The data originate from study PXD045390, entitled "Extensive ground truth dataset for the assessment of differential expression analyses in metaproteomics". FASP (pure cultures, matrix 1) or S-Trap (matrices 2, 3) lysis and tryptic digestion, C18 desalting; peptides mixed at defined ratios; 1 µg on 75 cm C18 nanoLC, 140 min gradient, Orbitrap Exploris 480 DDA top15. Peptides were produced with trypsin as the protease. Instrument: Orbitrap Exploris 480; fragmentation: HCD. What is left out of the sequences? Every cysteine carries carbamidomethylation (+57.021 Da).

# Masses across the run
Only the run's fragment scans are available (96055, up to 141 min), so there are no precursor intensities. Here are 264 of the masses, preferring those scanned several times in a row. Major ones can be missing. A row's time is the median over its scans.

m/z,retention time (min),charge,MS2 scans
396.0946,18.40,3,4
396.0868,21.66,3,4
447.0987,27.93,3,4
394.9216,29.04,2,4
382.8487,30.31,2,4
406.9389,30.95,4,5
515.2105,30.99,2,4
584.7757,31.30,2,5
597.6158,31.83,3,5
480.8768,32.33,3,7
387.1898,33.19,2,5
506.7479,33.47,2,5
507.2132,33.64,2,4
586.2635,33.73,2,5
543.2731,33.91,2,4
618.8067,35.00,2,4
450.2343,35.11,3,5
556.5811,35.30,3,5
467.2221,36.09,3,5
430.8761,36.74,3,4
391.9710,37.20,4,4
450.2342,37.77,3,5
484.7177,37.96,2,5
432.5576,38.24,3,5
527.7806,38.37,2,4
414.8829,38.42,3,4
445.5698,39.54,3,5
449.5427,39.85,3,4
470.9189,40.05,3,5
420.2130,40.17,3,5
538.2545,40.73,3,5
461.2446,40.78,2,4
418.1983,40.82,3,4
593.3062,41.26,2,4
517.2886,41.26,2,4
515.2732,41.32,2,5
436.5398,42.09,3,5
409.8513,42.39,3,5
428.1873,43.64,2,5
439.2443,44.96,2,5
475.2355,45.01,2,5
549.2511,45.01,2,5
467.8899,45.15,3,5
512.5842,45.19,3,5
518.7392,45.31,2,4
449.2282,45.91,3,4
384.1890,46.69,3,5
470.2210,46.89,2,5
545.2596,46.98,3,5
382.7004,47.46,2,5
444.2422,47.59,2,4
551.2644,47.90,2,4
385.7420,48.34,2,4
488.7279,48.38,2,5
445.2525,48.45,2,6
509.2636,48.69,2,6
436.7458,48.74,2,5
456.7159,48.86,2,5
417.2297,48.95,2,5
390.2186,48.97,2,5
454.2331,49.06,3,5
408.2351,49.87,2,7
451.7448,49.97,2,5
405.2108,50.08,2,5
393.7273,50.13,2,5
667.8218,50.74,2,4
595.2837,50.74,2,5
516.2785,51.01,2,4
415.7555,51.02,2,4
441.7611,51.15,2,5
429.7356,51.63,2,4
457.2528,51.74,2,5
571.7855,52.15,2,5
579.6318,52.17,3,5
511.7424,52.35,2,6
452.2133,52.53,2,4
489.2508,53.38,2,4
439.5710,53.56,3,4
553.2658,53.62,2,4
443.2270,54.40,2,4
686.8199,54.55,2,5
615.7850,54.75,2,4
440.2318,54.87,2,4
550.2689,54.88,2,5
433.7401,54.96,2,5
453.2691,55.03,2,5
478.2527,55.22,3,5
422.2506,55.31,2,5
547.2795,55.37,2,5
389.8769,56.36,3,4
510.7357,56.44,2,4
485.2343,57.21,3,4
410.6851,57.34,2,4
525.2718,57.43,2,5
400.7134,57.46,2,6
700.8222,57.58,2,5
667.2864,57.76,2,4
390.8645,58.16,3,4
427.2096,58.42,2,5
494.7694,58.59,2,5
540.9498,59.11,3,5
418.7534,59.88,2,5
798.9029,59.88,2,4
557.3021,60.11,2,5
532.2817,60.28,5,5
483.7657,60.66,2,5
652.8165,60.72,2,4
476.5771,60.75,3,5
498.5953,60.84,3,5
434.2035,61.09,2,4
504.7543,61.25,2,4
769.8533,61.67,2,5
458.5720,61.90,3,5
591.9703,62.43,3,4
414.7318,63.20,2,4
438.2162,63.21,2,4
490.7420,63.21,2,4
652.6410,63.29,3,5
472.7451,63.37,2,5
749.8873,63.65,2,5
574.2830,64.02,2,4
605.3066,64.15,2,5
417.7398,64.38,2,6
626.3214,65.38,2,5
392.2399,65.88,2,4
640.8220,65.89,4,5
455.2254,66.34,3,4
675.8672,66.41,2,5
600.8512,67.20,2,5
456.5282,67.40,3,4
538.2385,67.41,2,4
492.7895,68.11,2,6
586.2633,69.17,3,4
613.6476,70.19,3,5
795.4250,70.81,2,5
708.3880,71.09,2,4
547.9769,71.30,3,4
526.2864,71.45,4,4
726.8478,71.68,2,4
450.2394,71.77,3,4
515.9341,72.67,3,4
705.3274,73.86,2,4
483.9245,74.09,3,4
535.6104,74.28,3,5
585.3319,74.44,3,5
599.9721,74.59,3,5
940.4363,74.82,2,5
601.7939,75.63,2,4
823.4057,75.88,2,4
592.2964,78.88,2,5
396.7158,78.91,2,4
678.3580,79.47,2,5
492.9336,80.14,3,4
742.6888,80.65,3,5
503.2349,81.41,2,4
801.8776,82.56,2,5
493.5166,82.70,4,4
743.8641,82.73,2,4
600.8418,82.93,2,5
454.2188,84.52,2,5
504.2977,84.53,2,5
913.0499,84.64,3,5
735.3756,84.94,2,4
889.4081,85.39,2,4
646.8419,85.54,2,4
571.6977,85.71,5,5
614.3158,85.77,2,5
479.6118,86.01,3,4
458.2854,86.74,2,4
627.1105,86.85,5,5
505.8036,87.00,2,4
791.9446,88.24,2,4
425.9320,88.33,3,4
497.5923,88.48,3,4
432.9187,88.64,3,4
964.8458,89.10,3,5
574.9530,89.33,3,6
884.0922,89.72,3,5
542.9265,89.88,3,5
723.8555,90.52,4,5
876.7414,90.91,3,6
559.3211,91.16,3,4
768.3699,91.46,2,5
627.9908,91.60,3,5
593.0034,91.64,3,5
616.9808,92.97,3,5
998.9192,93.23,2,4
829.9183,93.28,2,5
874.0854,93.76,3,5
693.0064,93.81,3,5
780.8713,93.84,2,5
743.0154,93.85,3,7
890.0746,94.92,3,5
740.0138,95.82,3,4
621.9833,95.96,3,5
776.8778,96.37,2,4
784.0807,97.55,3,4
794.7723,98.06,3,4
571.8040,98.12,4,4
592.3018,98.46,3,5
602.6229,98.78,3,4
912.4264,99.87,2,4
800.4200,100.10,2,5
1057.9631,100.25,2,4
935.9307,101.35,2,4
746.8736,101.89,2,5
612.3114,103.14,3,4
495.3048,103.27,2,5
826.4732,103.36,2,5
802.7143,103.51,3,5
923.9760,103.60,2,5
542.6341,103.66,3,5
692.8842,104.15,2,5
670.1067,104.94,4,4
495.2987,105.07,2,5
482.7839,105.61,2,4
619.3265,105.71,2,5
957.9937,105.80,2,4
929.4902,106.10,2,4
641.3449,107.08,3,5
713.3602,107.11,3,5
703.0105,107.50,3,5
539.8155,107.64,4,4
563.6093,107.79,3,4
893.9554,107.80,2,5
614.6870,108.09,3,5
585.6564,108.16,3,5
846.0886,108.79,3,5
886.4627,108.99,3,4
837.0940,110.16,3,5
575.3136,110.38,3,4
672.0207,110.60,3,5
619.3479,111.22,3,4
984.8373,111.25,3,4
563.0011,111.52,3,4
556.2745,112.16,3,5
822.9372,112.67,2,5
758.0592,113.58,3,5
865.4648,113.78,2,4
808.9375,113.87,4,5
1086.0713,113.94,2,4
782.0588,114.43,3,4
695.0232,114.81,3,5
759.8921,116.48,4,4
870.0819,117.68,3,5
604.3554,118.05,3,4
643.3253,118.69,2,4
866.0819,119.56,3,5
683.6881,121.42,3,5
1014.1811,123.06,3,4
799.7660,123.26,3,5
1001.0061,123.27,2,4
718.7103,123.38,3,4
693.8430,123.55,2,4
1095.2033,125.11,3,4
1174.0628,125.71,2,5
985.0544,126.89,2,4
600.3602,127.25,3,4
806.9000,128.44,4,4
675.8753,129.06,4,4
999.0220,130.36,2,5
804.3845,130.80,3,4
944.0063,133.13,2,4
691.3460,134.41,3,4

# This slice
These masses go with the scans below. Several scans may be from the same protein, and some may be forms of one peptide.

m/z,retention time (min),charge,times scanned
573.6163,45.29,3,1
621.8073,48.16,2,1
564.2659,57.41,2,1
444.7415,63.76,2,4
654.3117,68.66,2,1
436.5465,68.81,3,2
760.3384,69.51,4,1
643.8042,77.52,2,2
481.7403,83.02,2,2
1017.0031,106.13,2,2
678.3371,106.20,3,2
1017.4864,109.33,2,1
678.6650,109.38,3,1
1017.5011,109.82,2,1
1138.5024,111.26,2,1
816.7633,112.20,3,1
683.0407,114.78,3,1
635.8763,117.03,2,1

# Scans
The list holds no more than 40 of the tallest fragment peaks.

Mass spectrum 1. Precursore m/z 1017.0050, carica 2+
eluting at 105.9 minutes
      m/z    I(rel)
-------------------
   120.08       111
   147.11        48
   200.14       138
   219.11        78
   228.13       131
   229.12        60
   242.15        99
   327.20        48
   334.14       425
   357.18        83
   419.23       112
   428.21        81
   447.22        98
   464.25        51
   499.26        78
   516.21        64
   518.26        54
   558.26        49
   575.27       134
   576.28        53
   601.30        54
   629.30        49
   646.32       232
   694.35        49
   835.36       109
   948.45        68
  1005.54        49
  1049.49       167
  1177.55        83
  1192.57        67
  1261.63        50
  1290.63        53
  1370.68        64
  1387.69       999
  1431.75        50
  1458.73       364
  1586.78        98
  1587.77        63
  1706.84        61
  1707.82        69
Best candidate: FADLQAPLQTLCEENGVK
Probability: 99%
What each peak is: {"y(1)": 147.11, "y(7)": 835.36, "y(8)": 948.45, "y(9)": 1049.49, "y(10)": 1177.55, "y(11)": 1290.63, "y(12)": 1387.69, "y(12)++": 694.35, "y(13)": 1458.73, "y(14)": 1586.78, "b(2)": 219.11, "b(3)": 334.14, "b(4)": 447.22, "b(5)": 575.27, "b(6)": 646.32, "y(12)-NH3": 1370.68, "b(5)-NH3": 558.26, "b(6)-NH3": 629.30, "a(4)": 419.23, "DL internal": 229.12, "LQ internal": 242.15, "DLQ internal": 357.18, "ADLQ internal": 428.21, "immonium F": 120.08}

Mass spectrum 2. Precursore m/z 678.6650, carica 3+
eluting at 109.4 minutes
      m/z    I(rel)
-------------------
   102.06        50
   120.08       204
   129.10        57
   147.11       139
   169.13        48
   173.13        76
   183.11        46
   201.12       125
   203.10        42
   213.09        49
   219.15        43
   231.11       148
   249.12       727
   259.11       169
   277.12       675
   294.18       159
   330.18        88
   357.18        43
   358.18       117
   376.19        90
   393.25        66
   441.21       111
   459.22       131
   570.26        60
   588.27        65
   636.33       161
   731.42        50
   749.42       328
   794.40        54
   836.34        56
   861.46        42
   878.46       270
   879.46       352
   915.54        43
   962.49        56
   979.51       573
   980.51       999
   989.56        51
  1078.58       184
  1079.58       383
Best candidate: FADLQAPLQTLCEEN(+0.98)GVK
Probability: 20%
Other candidates: CTGAAACEVAQVAQVAKDGK (prob. 10%); other (prob. 70%)
The evidence is split between these peptides.
What each peak is, taking the likeliest candidate: {"y(1)": 147.11, "y(7)": 836.34, "y(14)++": 794.40, "y(1)-H2O": 129.10, "immonium E": 102.06, "immonium F": 120.08}

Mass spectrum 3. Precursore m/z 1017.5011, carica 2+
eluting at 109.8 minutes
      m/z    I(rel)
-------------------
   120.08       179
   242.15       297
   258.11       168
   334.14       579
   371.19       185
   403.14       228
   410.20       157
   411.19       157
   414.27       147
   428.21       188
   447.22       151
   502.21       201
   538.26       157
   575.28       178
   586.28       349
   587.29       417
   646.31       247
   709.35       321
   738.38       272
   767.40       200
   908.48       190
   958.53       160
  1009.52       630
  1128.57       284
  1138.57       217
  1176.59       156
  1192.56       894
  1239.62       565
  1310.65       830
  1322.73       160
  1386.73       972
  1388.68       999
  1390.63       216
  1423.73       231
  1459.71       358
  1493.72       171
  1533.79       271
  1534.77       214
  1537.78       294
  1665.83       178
Best candidate: FADLQAPLQTLCEEN(+0.98)GVK
Probability: 25%
Other candidates: other (prob. 75%)
What each peak is: {"y(12)": 1388.68, "y(13)": 1459.71, "b(3)": 334.14, "b(4)": 447.22, "b(5)": 575.28, "b(6)": 646.31, "ADLQ internal": 428.21, "immonium F": 120.08}

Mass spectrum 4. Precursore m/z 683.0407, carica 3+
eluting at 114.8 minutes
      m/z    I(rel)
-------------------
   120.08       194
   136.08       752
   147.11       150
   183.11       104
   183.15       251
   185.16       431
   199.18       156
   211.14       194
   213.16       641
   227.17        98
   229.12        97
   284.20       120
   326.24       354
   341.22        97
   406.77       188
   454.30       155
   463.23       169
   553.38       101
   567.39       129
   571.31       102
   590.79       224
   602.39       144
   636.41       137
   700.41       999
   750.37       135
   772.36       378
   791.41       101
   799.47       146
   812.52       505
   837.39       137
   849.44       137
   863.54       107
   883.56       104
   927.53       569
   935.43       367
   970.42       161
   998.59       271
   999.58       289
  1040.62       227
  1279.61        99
Best candidate: LAYPIRDGIPIMLMSEAR as its M+1 isotope
Probability: 45%
Other candidates: other (prob. 55%)
What each peak is: {"y(7)": 837.39, "b(9)": 999.58, "immonium Y": 136.08}

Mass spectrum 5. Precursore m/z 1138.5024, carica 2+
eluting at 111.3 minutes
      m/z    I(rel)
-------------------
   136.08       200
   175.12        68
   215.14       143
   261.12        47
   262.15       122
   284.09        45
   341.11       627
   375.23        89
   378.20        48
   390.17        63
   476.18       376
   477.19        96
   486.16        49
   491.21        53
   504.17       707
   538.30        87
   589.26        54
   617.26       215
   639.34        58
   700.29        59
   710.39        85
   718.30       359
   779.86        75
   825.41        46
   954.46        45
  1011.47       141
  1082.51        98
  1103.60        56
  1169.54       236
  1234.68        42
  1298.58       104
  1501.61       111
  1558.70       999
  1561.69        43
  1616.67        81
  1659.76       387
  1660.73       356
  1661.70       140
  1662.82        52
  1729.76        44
Best candidate: none found

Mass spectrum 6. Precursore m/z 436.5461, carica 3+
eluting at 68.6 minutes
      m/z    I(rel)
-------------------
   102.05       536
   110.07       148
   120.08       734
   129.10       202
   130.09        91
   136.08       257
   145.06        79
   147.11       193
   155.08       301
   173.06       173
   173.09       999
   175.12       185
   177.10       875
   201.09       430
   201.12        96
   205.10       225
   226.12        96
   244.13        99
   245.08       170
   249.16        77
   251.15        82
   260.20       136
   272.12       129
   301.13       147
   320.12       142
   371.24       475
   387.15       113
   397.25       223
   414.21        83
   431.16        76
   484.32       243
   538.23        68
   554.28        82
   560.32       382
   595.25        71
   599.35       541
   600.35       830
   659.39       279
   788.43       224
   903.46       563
Best candidate: AEGFDEVYHLK
Probability: 99%
What each peak is: {"y(1)": 147.11, "y(2)": 260.20, "y(3)": 397.25, "y(4)": 560.32, "y(5)": 659.39, "y(6)": 788.43, "y(7)": 903.46, "y(9)++": 554.28, "b(2)": 201.09, "y(1)-H2O": 129.10, "y(1)-NH3": 130.09, "a(2)": 173.09, "GF-CO internal": 177.10, "GF internal": 205.10, "DE internal": 245.08, "HL internal": 251.15, "YH internal": 301.13, "GFD internal": 320.12, "YHL internal": 414.21, "immonium E": 102.05, "immonium H": 110.07, "immonium F": 120.08, "immonium Y": 136.08}
Another precursor seems to contribute: DGVDIPVR [z=2] - b(2) 173.06, y(1) 175.12, b(3) 272.12, y(3) 371.24, b(4) 387.15, y(4) 484.32, y(5) 599.35

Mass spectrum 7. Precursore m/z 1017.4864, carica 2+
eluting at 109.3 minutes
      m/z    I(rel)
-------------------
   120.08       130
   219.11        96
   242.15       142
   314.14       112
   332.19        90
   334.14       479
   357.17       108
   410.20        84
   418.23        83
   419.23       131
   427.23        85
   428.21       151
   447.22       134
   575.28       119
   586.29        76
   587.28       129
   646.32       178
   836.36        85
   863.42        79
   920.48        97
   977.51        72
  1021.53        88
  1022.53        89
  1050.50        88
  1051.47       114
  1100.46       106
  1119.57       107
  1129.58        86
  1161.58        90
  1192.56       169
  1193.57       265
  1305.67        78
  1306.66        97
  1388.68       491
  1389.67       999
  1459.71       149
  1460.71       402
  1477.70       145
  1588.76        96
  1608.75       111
Compared with scan 1, the neutral mass is about 0.96 Da heavier. Recurring here: that scan's b(2), b(3), b(4), b(5) and b(6). Moved by the same mass: scan 1's y(12) to 1388.68, y(13) to 1459.71.
Best candidate: FADLQAPLQTLCEEN(+0.98)GVK
Probability: 80%
Other candidates: other (prob. 20%)
What each peak is: {"y(4)": 418.23, "y(7)": 836.36, "y(9)": 1050.50, "y(12)": 1388.68, "y(13)": 1459.71, "b(2)": 219.11, "b(3)": 334.14, "b(4)": 447.22, "b(5)": 575.28, "b(6)": 646.32, "a(4)": 419.23, "DLQ internal": 357.17, "ADLQ internal": 428.21, "immonium F": 120.08}

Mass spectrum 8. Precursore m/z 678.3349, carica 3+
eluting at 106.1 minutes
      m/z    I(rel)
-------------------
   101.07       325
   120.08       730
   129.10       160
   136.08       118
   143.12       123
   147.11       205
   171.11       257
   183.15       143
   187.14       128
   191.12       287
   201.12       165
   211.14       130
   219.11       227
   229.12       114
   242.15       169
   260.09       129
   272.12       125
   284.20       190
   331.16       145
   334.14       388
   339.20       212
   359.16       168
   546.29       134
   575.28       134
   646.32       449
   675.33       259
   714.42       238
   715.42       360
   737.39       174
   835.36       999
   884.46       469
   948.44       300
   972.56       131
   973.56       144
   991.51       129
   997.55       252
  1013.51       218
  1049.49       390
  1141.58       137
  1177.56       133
The same neutral mass as scan 1, in a different charge state and at about the same time. The peaks in common include scan 1's b(3), b(5), b(6), y(1), y(7), y(8), y(9) and y(10).
Best candidate: FADLQAPLQTLCEENGVK
Probability: 99%
What each peak is: {"y(1)": 147.11, "y(5)": 546.29, "y(6)": 675.33, "y(7)": 835.36, "y(8)": 948.44, "y(9)": 1049.49, "y(10)": 1177.56, "b(2)": 219.11, "b(3)": 334.14, "b(5)": 575.28, "b(6)": 646.32, "y(1)-H2O": 129.10, "a(2)": 191.12, "PL-CO internal": 183.15, "DL-CO internal": 201.12, "PL internal": 211.14, "DL internal": 229.12, "LQ internal": 242.15, "PLQ internal": 339.20, "immonium Q": 101.07, "immonium F": 120.08}
Another precursor seems to contribute: GSDVIFTSINFR [z=2] - b(3) 260.09, b(4) 359.16, y(6) 737.39, y(7) 884.46, y(8) 997.55

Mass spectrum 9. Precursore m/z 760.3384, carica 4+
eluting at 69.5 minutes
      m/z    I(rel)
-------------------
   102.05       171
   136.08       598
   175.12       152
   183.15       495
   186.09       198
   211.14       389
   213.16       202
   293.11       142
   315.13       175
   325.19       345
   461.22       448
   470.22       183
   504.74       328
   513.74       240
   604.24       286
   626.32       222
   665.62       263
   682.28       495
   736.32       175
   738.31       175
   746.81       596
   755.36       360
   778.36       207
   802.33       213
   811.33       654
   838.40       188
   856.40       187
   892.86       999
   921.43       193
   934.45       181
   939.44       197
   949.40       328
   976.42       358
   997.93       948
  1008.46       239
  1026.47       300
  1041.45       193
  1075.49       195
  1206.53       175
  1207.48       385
Best candidate: NPITAEETTSPLYEEGVSCSHCYHTR
Probability: 95%
What each peak is: {"y(1)": 175.12, "y(5)": 736.32, "y(9)": 1207.48, "y(9)++": 604.24, "y(11)++": 682.28, "y(12)++": 746.81, "y(13)++": 811.33, "y(14)++": 892.86, "y(15)++": 949.40, "y(16)++": 997.93, "y(16)+++": 665.62, "y(17)++": 1041.45, "b(3)": 325.19, "b(6)": 626.32, "b(7)": 755.36, "b(8)": 856.40, "y(13)-H2O++": 802.33, "b(8)-H2O": 838.40, "b(9)-H2O": 939.44, "b(10)-H2O": 1026.47, "PI-CO internal": 183.15, "PI internal": 211.14, "YE internal": 293.11, "immonium E": 102.05, "immonium Y": 136.08}
Another precursor seems to contribute: NAEMVWCQEEPK [z=2] - b(2) 186.09, b(3) 315.13, y(7) 976.42, y(8) 1075.49, y(9) 1206.53

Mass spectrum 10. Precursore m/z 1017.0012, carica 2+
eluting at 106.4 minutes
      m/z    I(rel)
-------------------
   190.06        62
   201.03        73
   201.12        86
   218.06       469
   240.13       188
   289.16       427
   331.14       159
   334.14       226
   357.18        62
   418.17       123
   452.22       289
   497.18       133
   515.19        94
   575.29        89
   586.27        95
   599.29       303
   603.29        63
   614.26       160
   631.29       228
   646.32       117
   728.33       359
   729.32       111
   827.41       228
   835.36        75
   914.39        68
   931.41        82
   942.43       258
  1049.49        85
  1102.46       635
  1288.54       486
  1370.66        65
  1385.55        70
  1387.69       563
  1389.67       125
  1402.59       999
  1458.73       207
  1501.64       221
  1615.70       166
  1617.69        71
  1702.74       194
The same neutral mass as scan 8, in a different charge state and at about the same time. Recurring here: scan 8's b(3), b(5), b(6), y(7) and y(9).
Best candidate: FADLQAPLQTLCEENGVK
Probability: 90%
What each peak is: {"y(7)": 835.36, "y(9)": 1049.49, "y(12)": 1387.69, "y(13)": 1458.73, "b(3)": 334.14, "b(5)": 575.29, "b(6)": 646.32, "y(8)-NH3": 931.41, "y(12)-NH3": 1370.66}
Another precursor seems to contribute: GCLSNVNWCDVEFYGGR [z=2] - b(2) 218.06, y(3) 289.16, b(3) 331.14, b(4) 418.17, y(4) 452.22, y(5) 599.29, b(6) 631.29, y(7) 827.41, y(8) 942.43, y(9) 1102.46, y(10) 1288.54, y(11) 1402.59, y(12) 1501.64, y(13) 1615.70

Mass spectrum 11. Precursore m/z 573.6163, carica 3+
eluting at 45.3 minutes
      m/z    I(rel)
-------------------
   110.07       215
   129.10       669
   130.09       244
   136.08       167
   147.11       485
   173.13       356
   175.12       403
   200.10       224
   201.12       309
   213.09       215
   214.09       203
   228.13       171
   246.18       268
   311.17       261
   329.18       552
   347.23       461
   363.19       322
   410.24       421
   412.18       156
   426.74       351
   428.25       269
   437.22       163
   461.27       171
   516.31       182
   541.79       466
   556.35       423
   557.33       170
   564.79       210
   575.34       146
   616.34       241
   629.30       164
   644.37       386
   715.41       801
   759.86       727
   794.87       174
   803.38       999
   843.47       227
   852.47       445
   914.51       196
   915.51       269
Best candidate: LSYDREHNELVSEK
Probability: 90%
What each peak is: {"y(1)": 147.11, "y(3)": 363.19, "y(5)": 575.34, "y(12)++": 759.86, "y(13)++": 803.38, "b(2)": 201.12, "b(10)++": 629.30, "y(1)-H2O": 129.10, "y(1)-NH3": 130.09, "y(5)-H2O": 557.33, "y(13)-NH3++": 794.87, "a(2)": 173.13, "immonium H": 110.07, "immonium Y": 136.08}

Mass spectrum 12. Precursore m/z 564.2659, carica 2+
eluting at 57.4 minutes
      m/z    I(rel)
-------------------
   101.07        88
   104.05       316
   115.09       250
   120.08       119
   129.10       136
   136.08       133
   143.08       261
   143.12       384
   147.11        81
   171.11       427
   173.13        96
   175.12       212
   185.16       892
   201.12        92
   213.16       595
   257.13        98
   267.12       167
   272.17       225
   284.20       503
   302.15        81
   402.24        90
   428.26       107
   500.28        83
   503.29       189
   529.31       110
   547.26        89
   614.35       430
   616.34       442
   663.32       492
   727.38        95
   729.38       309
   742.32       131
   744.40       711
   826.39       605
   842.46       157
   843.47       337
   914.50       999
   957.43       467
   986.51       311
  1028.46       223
Best candidate: VAMYCTGGIR
Probability: 90%
What each peak is: {"y(1)": 175.12, "y(4)": 402.24, "y(5)": 503.29, "y(6)": 663.32, "y(7)": 826.39, "y(8)": 957.43, "y(9)": 1028.46, "b(2)": 171.11, "b(3)": 302.15, "a(2)": 143.12, "immonium M": 104.05, "immonium Y": 136.08}
Another precursor seems to contribute: VIAVQSTGVPR [z=2] - b(2) 213.16, y(2) 272.17, b(3) 284.20, y(4) 428.26, y(6) 616.34, y(7) 744.40, y(8) 843.47, y(9) 914.50

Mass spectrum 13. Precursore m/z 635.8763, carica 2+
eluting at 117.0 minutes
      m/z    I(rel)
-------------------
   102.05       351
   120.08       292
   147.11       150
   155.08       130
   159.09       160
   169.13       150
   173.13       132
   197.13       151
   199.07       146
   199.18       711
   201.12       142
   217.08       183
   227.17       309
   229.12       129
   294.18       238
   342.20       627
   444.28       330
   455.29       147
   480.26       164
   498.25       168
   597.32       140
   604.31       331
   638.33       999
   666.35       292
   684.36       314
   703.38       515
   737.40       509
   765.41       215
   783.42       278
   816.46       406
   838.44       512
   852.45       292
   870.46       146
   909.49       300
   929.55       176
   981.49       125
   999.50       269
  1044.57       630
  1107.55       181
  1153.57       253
Best candidate: LLDLLVCPLSK
Probability: 99%
What each peak is: {"y(1)": 147.11, "y(4)": 444.28, "y(5)": 604.31, "y(6)": 703.38, "y(7)": 816.46, "y(8)": 929.55, "y(9)": 1044.57, "b(2)": 227.17, "b(3)": 342.20, "b(4)": 455.29, "a(2)": 199.18}
Another precursor seems to contribute: VPTLGESVSEATVGTWFK [z=3] - b(2) 197.13, y(2) 294.18, y(3) 480.26, b(6) 597.32, y(5) 638.33, b(7) 684.36, y(6) 737.40, b(8) 783.42, y(7) 838.44, b(9) 870.46, y(8) 909.49, b(10) 999.50

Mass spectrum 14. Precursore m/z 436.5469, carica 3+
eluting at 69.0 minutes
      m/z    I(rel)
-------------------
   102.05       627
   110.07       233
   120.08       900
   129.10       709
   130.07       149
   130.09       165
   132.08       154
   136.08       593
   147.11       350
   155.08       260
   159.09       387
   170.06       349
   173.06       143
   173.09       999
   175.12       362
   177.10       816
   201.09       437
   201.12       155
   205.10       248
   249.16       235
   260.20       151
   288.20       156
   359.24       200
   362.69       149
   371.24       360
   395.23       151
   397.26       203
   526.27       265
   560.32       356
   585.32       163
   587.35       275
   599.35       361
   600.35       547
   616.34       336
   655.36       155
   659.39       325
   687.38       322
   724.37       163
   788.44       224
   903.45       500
The same precursor as scan 6 and at about the same time. Shared peaks include scan 6's b(2), y(1), y(2), y(3), y(4), y(5), y(6) and y(7).
Best candidate: AEGFDEVYHLK
Probability: 99%
What each peak is: {"y(1)": 147.11, "y(2)": 260.20, "y(3)": 397.26, "y(4)": 560.32, "y(5)": 659.39, "y(6)": 788.44, "y(7)": 903.45, "b(2)": 201.09, "y(1)-H2O": 129.10, "y(1)-NH3": 130.09, "a(2)": 173.09, "immonium E": 102.05, "immonium H": 110.07, "immonium F": 120.08, "immonium Y": 136.08}
Another precursor seems to contribute: VKELDPTMFTK [z=3] - y(3) 395.23, y(4) 526.27, b(5) 585.32, y(6) 724.37

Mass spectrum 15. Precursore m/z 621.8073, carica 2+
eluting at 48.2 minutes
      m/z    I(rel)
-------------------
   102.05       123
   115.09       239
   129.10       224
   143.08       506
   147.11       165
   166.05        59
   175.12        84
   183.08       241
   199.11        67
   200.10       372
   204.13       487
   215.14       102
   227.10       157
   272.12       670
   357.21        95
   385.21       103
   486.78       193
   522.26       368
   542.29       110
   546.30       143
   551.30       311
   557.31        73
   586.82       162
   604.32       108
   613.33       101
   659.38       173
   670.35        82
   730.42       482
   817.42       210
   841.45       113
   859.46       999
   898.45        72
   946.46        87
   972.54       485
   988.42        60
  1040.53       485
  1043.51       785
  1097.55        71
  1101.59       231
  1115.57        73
Best candidate: AQPEFSGLEHK
Probability: 99%
What each peak is: {"y(1)": 147.11, "y(6)": 670.35, "y(7)": 817.42, "y(8)": 946.46, "y(9)": 1043.51, "y(9)++": 522.26, "b(2)": 200.10, "y(1)-H2O": 129.10, "b(2)-NH3": 183.08, "immonium E": 102.05}
Another precursor seems to contribute: AAEIEALRADGK [z=2] - b(2) 143.08, y(2) 204.13, b(3) 272.12, b(4) 385.21, y(5) 546.30, y(6) 659.38, y(7) 730.42, y(8) 859.46, y(9) 972.54, b(10) 1040.53, y(10) 1101.59

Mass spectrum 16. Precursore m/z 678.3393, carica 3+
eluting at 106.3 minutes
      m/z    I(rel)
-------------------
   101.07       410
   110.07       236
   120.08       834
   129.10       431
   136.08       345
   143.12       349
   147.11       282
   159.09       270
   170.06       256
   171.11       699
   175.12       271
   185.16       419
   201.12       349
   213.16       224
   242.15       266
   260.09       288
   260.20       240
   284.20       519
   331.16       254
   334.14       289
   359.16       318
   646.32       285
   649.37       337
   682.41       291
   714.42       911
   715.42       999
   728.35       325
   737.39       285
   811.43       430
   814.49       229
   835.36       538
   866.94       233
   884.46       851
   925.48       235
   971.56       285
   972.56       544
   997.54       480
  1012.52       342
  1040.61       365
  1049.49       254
The same neutral mass as scan 1, at another charge and at about the same time. The peaks in common include that scan's b(3), b(6), y(1), y(7) and y(9).
Best candidate: FADLQAPLQTLCEENGVK
Probability: 90%
What each peak is: {"y(1)": 147.11, "y(7)": 835.36, "y(9)": 1049.49, "b(3)": 334.14, "b(6)": 646.32, "y(1)-H2O": 129.10, "immonium Q": 101.07, "immonium F": 120.08}

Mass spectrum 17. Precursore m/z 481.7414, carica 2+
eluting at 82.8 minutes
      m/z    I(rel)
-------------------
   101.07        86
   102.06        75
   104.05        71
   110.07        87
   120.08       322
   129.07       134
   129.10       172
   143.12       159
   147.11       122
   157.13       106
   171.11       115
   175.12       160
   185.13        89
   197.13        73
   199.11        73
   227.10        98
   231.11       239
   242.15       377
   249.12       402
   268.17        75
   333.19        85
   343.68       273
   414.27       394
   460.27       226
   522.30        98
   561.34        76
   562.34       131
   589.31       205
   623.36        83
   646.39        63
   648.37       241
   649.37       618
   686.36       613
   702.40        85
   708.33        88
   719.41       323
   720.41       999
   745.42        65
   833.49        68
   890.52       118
Best candidate: EFPEWVR
Probability: 95%
What each peak is: {"y(1)": 175.12, "y(3)": 460.27, "y(4)": 589.31, "y(5)": 686.36, "y(5)++": 343.68, "a(1)": 102.06, "a(2)": 249.12, "immonium F": 120.08}
Another precursor seems to contribute: AGLASFPGLK [z=2] - b(2) 129.07, y(1) 147.11, b(3) 242.15, y(4) 414.27, y(5) 561.34, y(6) 648.37, y(7) 719.41

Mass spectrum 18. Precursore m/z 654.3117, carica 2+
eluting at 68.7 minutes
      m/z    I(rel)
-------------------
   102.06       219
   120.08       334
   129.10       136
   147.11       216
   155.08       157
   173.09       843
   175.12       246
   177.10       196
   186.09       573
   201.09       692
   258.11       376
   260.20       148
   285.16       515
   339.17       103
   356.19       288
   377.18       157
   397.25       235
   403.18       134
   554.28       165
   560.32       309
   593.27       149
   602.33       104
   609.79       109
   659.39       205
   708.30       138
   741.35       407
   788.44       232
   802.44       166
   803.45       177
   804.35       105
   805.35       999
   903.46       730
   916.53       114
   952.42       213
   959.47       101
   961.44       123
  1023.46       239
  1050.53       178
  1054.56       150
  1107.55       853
The same neutral mass as scan 6, in a different charge state and at about the same time. The peaks in common include that scan's b(2), y(1), y(2), y(3), y(4), y(5), y(7) and y(9)++.
Best candidate: AEGFDEVYHLK
Probability: 90%
What each peak is: {"y(1)": 147.11, "y(2)": 260.20, "y(3)": 397.25, "y(4)": 560.32, "y(5)": 659.39, "y(7)": 903.46, "y(8)": 1050.53, "y(9)": 1107.55, "y(9)++": 554.28, "b(2)": 201.09, "b(3)": 258.11, "y(1)-H2O": 129.10, "y(10)-H2O++": 609.79, "a(2)": 173.09, "immonium E": 102.06, "immonium F": 120.08}

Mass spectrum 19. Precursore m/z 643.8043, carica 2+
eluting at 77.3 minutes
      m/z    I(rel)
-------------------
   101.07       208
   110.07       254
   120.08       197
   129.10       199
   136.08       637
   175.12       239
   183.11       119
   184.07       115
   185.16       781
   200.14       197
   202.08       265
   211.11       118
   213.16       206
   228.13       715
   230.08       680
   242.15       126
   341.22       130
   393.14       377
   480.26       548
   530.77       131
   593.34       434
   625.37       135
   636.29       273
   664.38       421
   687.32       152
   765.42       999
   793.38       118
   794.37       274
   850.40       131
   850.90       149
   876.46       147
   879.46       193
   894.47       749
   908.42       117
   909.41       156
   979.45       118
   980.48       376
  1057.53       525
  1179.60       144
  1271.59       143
Best candidate: NDYETAIGTFR
Probability: 99%
What each peak is: {"y(1)": 175.12, "y(4)": 480.26, "y(5)": 593.34, "y(6)": 664.38, "y(7)": 765.42, "y(8)": 894.47, "y(9)": 1057.53, "b(2)": 230.08, "b(3)": 393.14, "y(8)-H2O": 876.46, "a(2)": 202.08, "AIG internal": 242.15, "immonium F": 120.08, "immonium Y": 136.08}

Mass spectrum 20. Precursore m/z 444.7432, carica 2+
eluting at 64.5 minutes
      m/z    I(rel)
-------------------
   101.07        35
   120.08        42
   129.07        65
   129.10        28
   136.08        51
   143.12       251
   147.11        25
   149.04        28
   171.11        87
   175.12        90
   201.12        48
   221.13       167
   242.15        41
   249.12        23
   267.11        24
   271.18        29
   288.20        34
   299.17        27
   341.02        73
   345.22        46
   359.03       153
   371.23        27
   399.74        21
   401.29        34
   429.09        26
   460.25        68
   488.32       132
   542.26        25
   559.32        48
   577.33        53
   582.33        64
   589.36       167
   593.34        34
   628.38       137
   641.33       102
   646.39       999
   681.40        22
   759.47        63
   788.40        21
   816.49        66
Best candidate: not identified
Part of the spectrum fits: AGIGTSLIR [z=2] - b(2) 129.07, y(1) 175.12, b(3) 242.15, y(2) 288.20, b(4) 299.17, y(3) 401.29, y(4) 488.32, y(5) 589.36, y(6) 646.39, y(7) 759.47, y(8) 816.49

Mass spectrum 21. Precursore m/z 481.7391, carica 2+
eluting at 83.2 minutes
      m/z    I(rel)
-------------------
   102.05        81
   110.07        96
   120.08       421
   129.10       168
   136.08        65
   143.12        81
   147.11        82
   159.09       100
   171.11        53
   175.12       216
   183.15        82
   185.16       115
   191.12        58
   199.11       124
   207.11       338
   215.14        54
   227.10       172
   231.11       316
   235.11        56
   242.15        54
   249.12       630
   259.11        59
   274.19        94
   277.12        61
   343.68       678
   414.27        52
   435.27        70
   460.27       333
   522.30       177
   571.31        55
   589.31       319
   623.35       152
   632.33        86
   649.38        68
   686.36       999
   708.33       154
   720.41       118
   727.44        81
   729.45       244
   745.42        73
Same precursor as scan 17 and at about the same time. Shared peaks include scan 17's y(1), y(3), y(4), y(5) and y(5)++.
Best candidate: EFPEWVR
Probability: 99%
What each peak is: {"y(1)": 175.12, "y(2)": 274.19, "y(3)": 460.27, "y(4)": 589.31, "y(5)": 686.36, "y(5)++": 343.68, "b(2)": 277.12, "b(2)-H2O": 259.11, "a(1)": 102.05, "a(2)": 249.12, "PE-CO internal": 199.11, "PE internal": 227.10, "immonium F": 120.08, "immonium W": 159.09}

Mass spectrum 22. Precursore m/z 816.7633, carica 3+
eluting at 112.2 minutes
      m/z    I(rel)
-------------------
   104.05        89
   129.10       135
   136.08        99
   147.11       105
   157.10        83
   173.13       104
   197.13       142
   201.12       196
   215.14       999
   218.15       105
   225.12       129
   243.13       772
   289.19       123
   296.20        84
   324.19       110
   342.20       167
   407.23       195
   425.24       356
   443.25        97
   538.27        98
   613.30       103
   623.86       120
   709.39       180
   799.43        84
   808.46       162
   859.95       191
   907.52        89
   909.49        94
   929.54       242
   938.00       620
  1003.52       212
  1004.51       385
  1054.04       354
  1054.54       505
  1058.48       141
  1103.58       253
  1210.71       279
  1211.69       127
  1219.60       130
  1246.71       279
Best candidate: EIVTMGVEDIDPNKVVGTYVAAK
Probability: 99%
What each peak is: {"y(1)": 147.11, "y(2)": 218.15, "y(3)": 289.19, "y(7)": 709.39, "y(8)": 808.46, "y(9)": 907.52, "y(12)": 1246.71, "y(12)++": 623.86, "y(16)++": 859.95, "y(17)++": 909.49, "y(18)++": 938.00, "y(19)++": 1003.52, "y(20)++": 1054.04, "y(21)++": 1103.58, "b(2)": 243.13, "b(3)": 342.20, "b(4)": 443.25, "y(1)-H2O": 129.10, "y(2)-NH3": 201.12, "b(2)-H2O": 225.12, "b(3)-H2O": 324.19, "b(4)-H2O": 425.24, "b(6)-H2O": 613.30, "a(2)": 215.14, "GV internal": 157.10, "immonium M": 104.05, "immonium Y": 136.08, "y(20)++ isotope": 1054.54}

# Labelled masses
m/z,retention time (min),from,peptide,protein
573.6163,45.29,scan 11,LSYDREHNELVSEK,RL4569 (or a close relative)
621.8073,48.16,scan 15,AQPEFSGLEHK,trhO
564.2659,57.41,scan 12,VAMYCTGGIR,trhO
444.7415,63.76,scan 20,not assigned,-
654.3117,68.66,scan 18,AEGFDEVYHLK,trhO
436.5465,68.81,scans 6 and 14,AEGFDEVYHLK,trhO
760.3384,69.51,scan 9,NPITAEETTSPLYEEGVSCSHCYHTR,trhO
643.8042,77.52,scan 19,NDYETAIGTFR,trhO
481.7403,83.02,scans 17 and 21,EFPEWVR,trhO
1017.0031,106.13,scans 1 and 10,FADLQAPLQTLCEENGVK,trhO
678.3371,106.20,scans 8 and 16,FADLQAPLQTLCEENGVK,trhO
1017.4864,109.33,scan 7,FADLQAPLQTLCEEN(+0.98)GVK (uncertain),"trhO, if the peptide is right"
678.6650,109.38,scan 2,FADLQAPLQTLCEEN(+0.98)GVK (only a guess),"trhO, if the peptide is right"
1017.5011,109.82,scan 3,FADLQAPLQTLCEEN(+0.98)GVK (only a guess),"trhO, if the peptide is right"
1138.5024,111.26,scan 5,not assigned,-
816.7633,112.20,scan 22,EIVTMGVEDIDPNKVVGTYVAAK,trhO
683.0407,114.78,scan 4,LAYPIRDGIPIMLMSEAR as its M+1 isotope (only a guess),"RL4569, if the peptide is right"
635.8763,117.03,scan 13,LLDLLVCPLSK,RL4569 (or a close relative)

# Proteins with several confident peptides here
- Scans 1, 6, 8, 9, 10, 12, 14, 15, 16, 17, 18, 19, 21 and 22: 8 peptides of tRNA uridine(34) hydroxylase (trhO, Q1MBM8, Rhizobium johnstonii). These scans cover residues 25-42, 72-82, 101-123, 141-151, 163-169, 180-189, 199-209 and 256-281 of its 309 residues. Scans 2, 3 and 7 may belong here too.
- Scans 11 and 13: 2 peptides of UPF0434 protein RL4569 (RL4569, Q1MAI6, Rhizobium johnstonii). These scans cover residues 12-22 and 25-38 of its 62 residues. Each could also come from a close relative. Scan 4 may belong here too.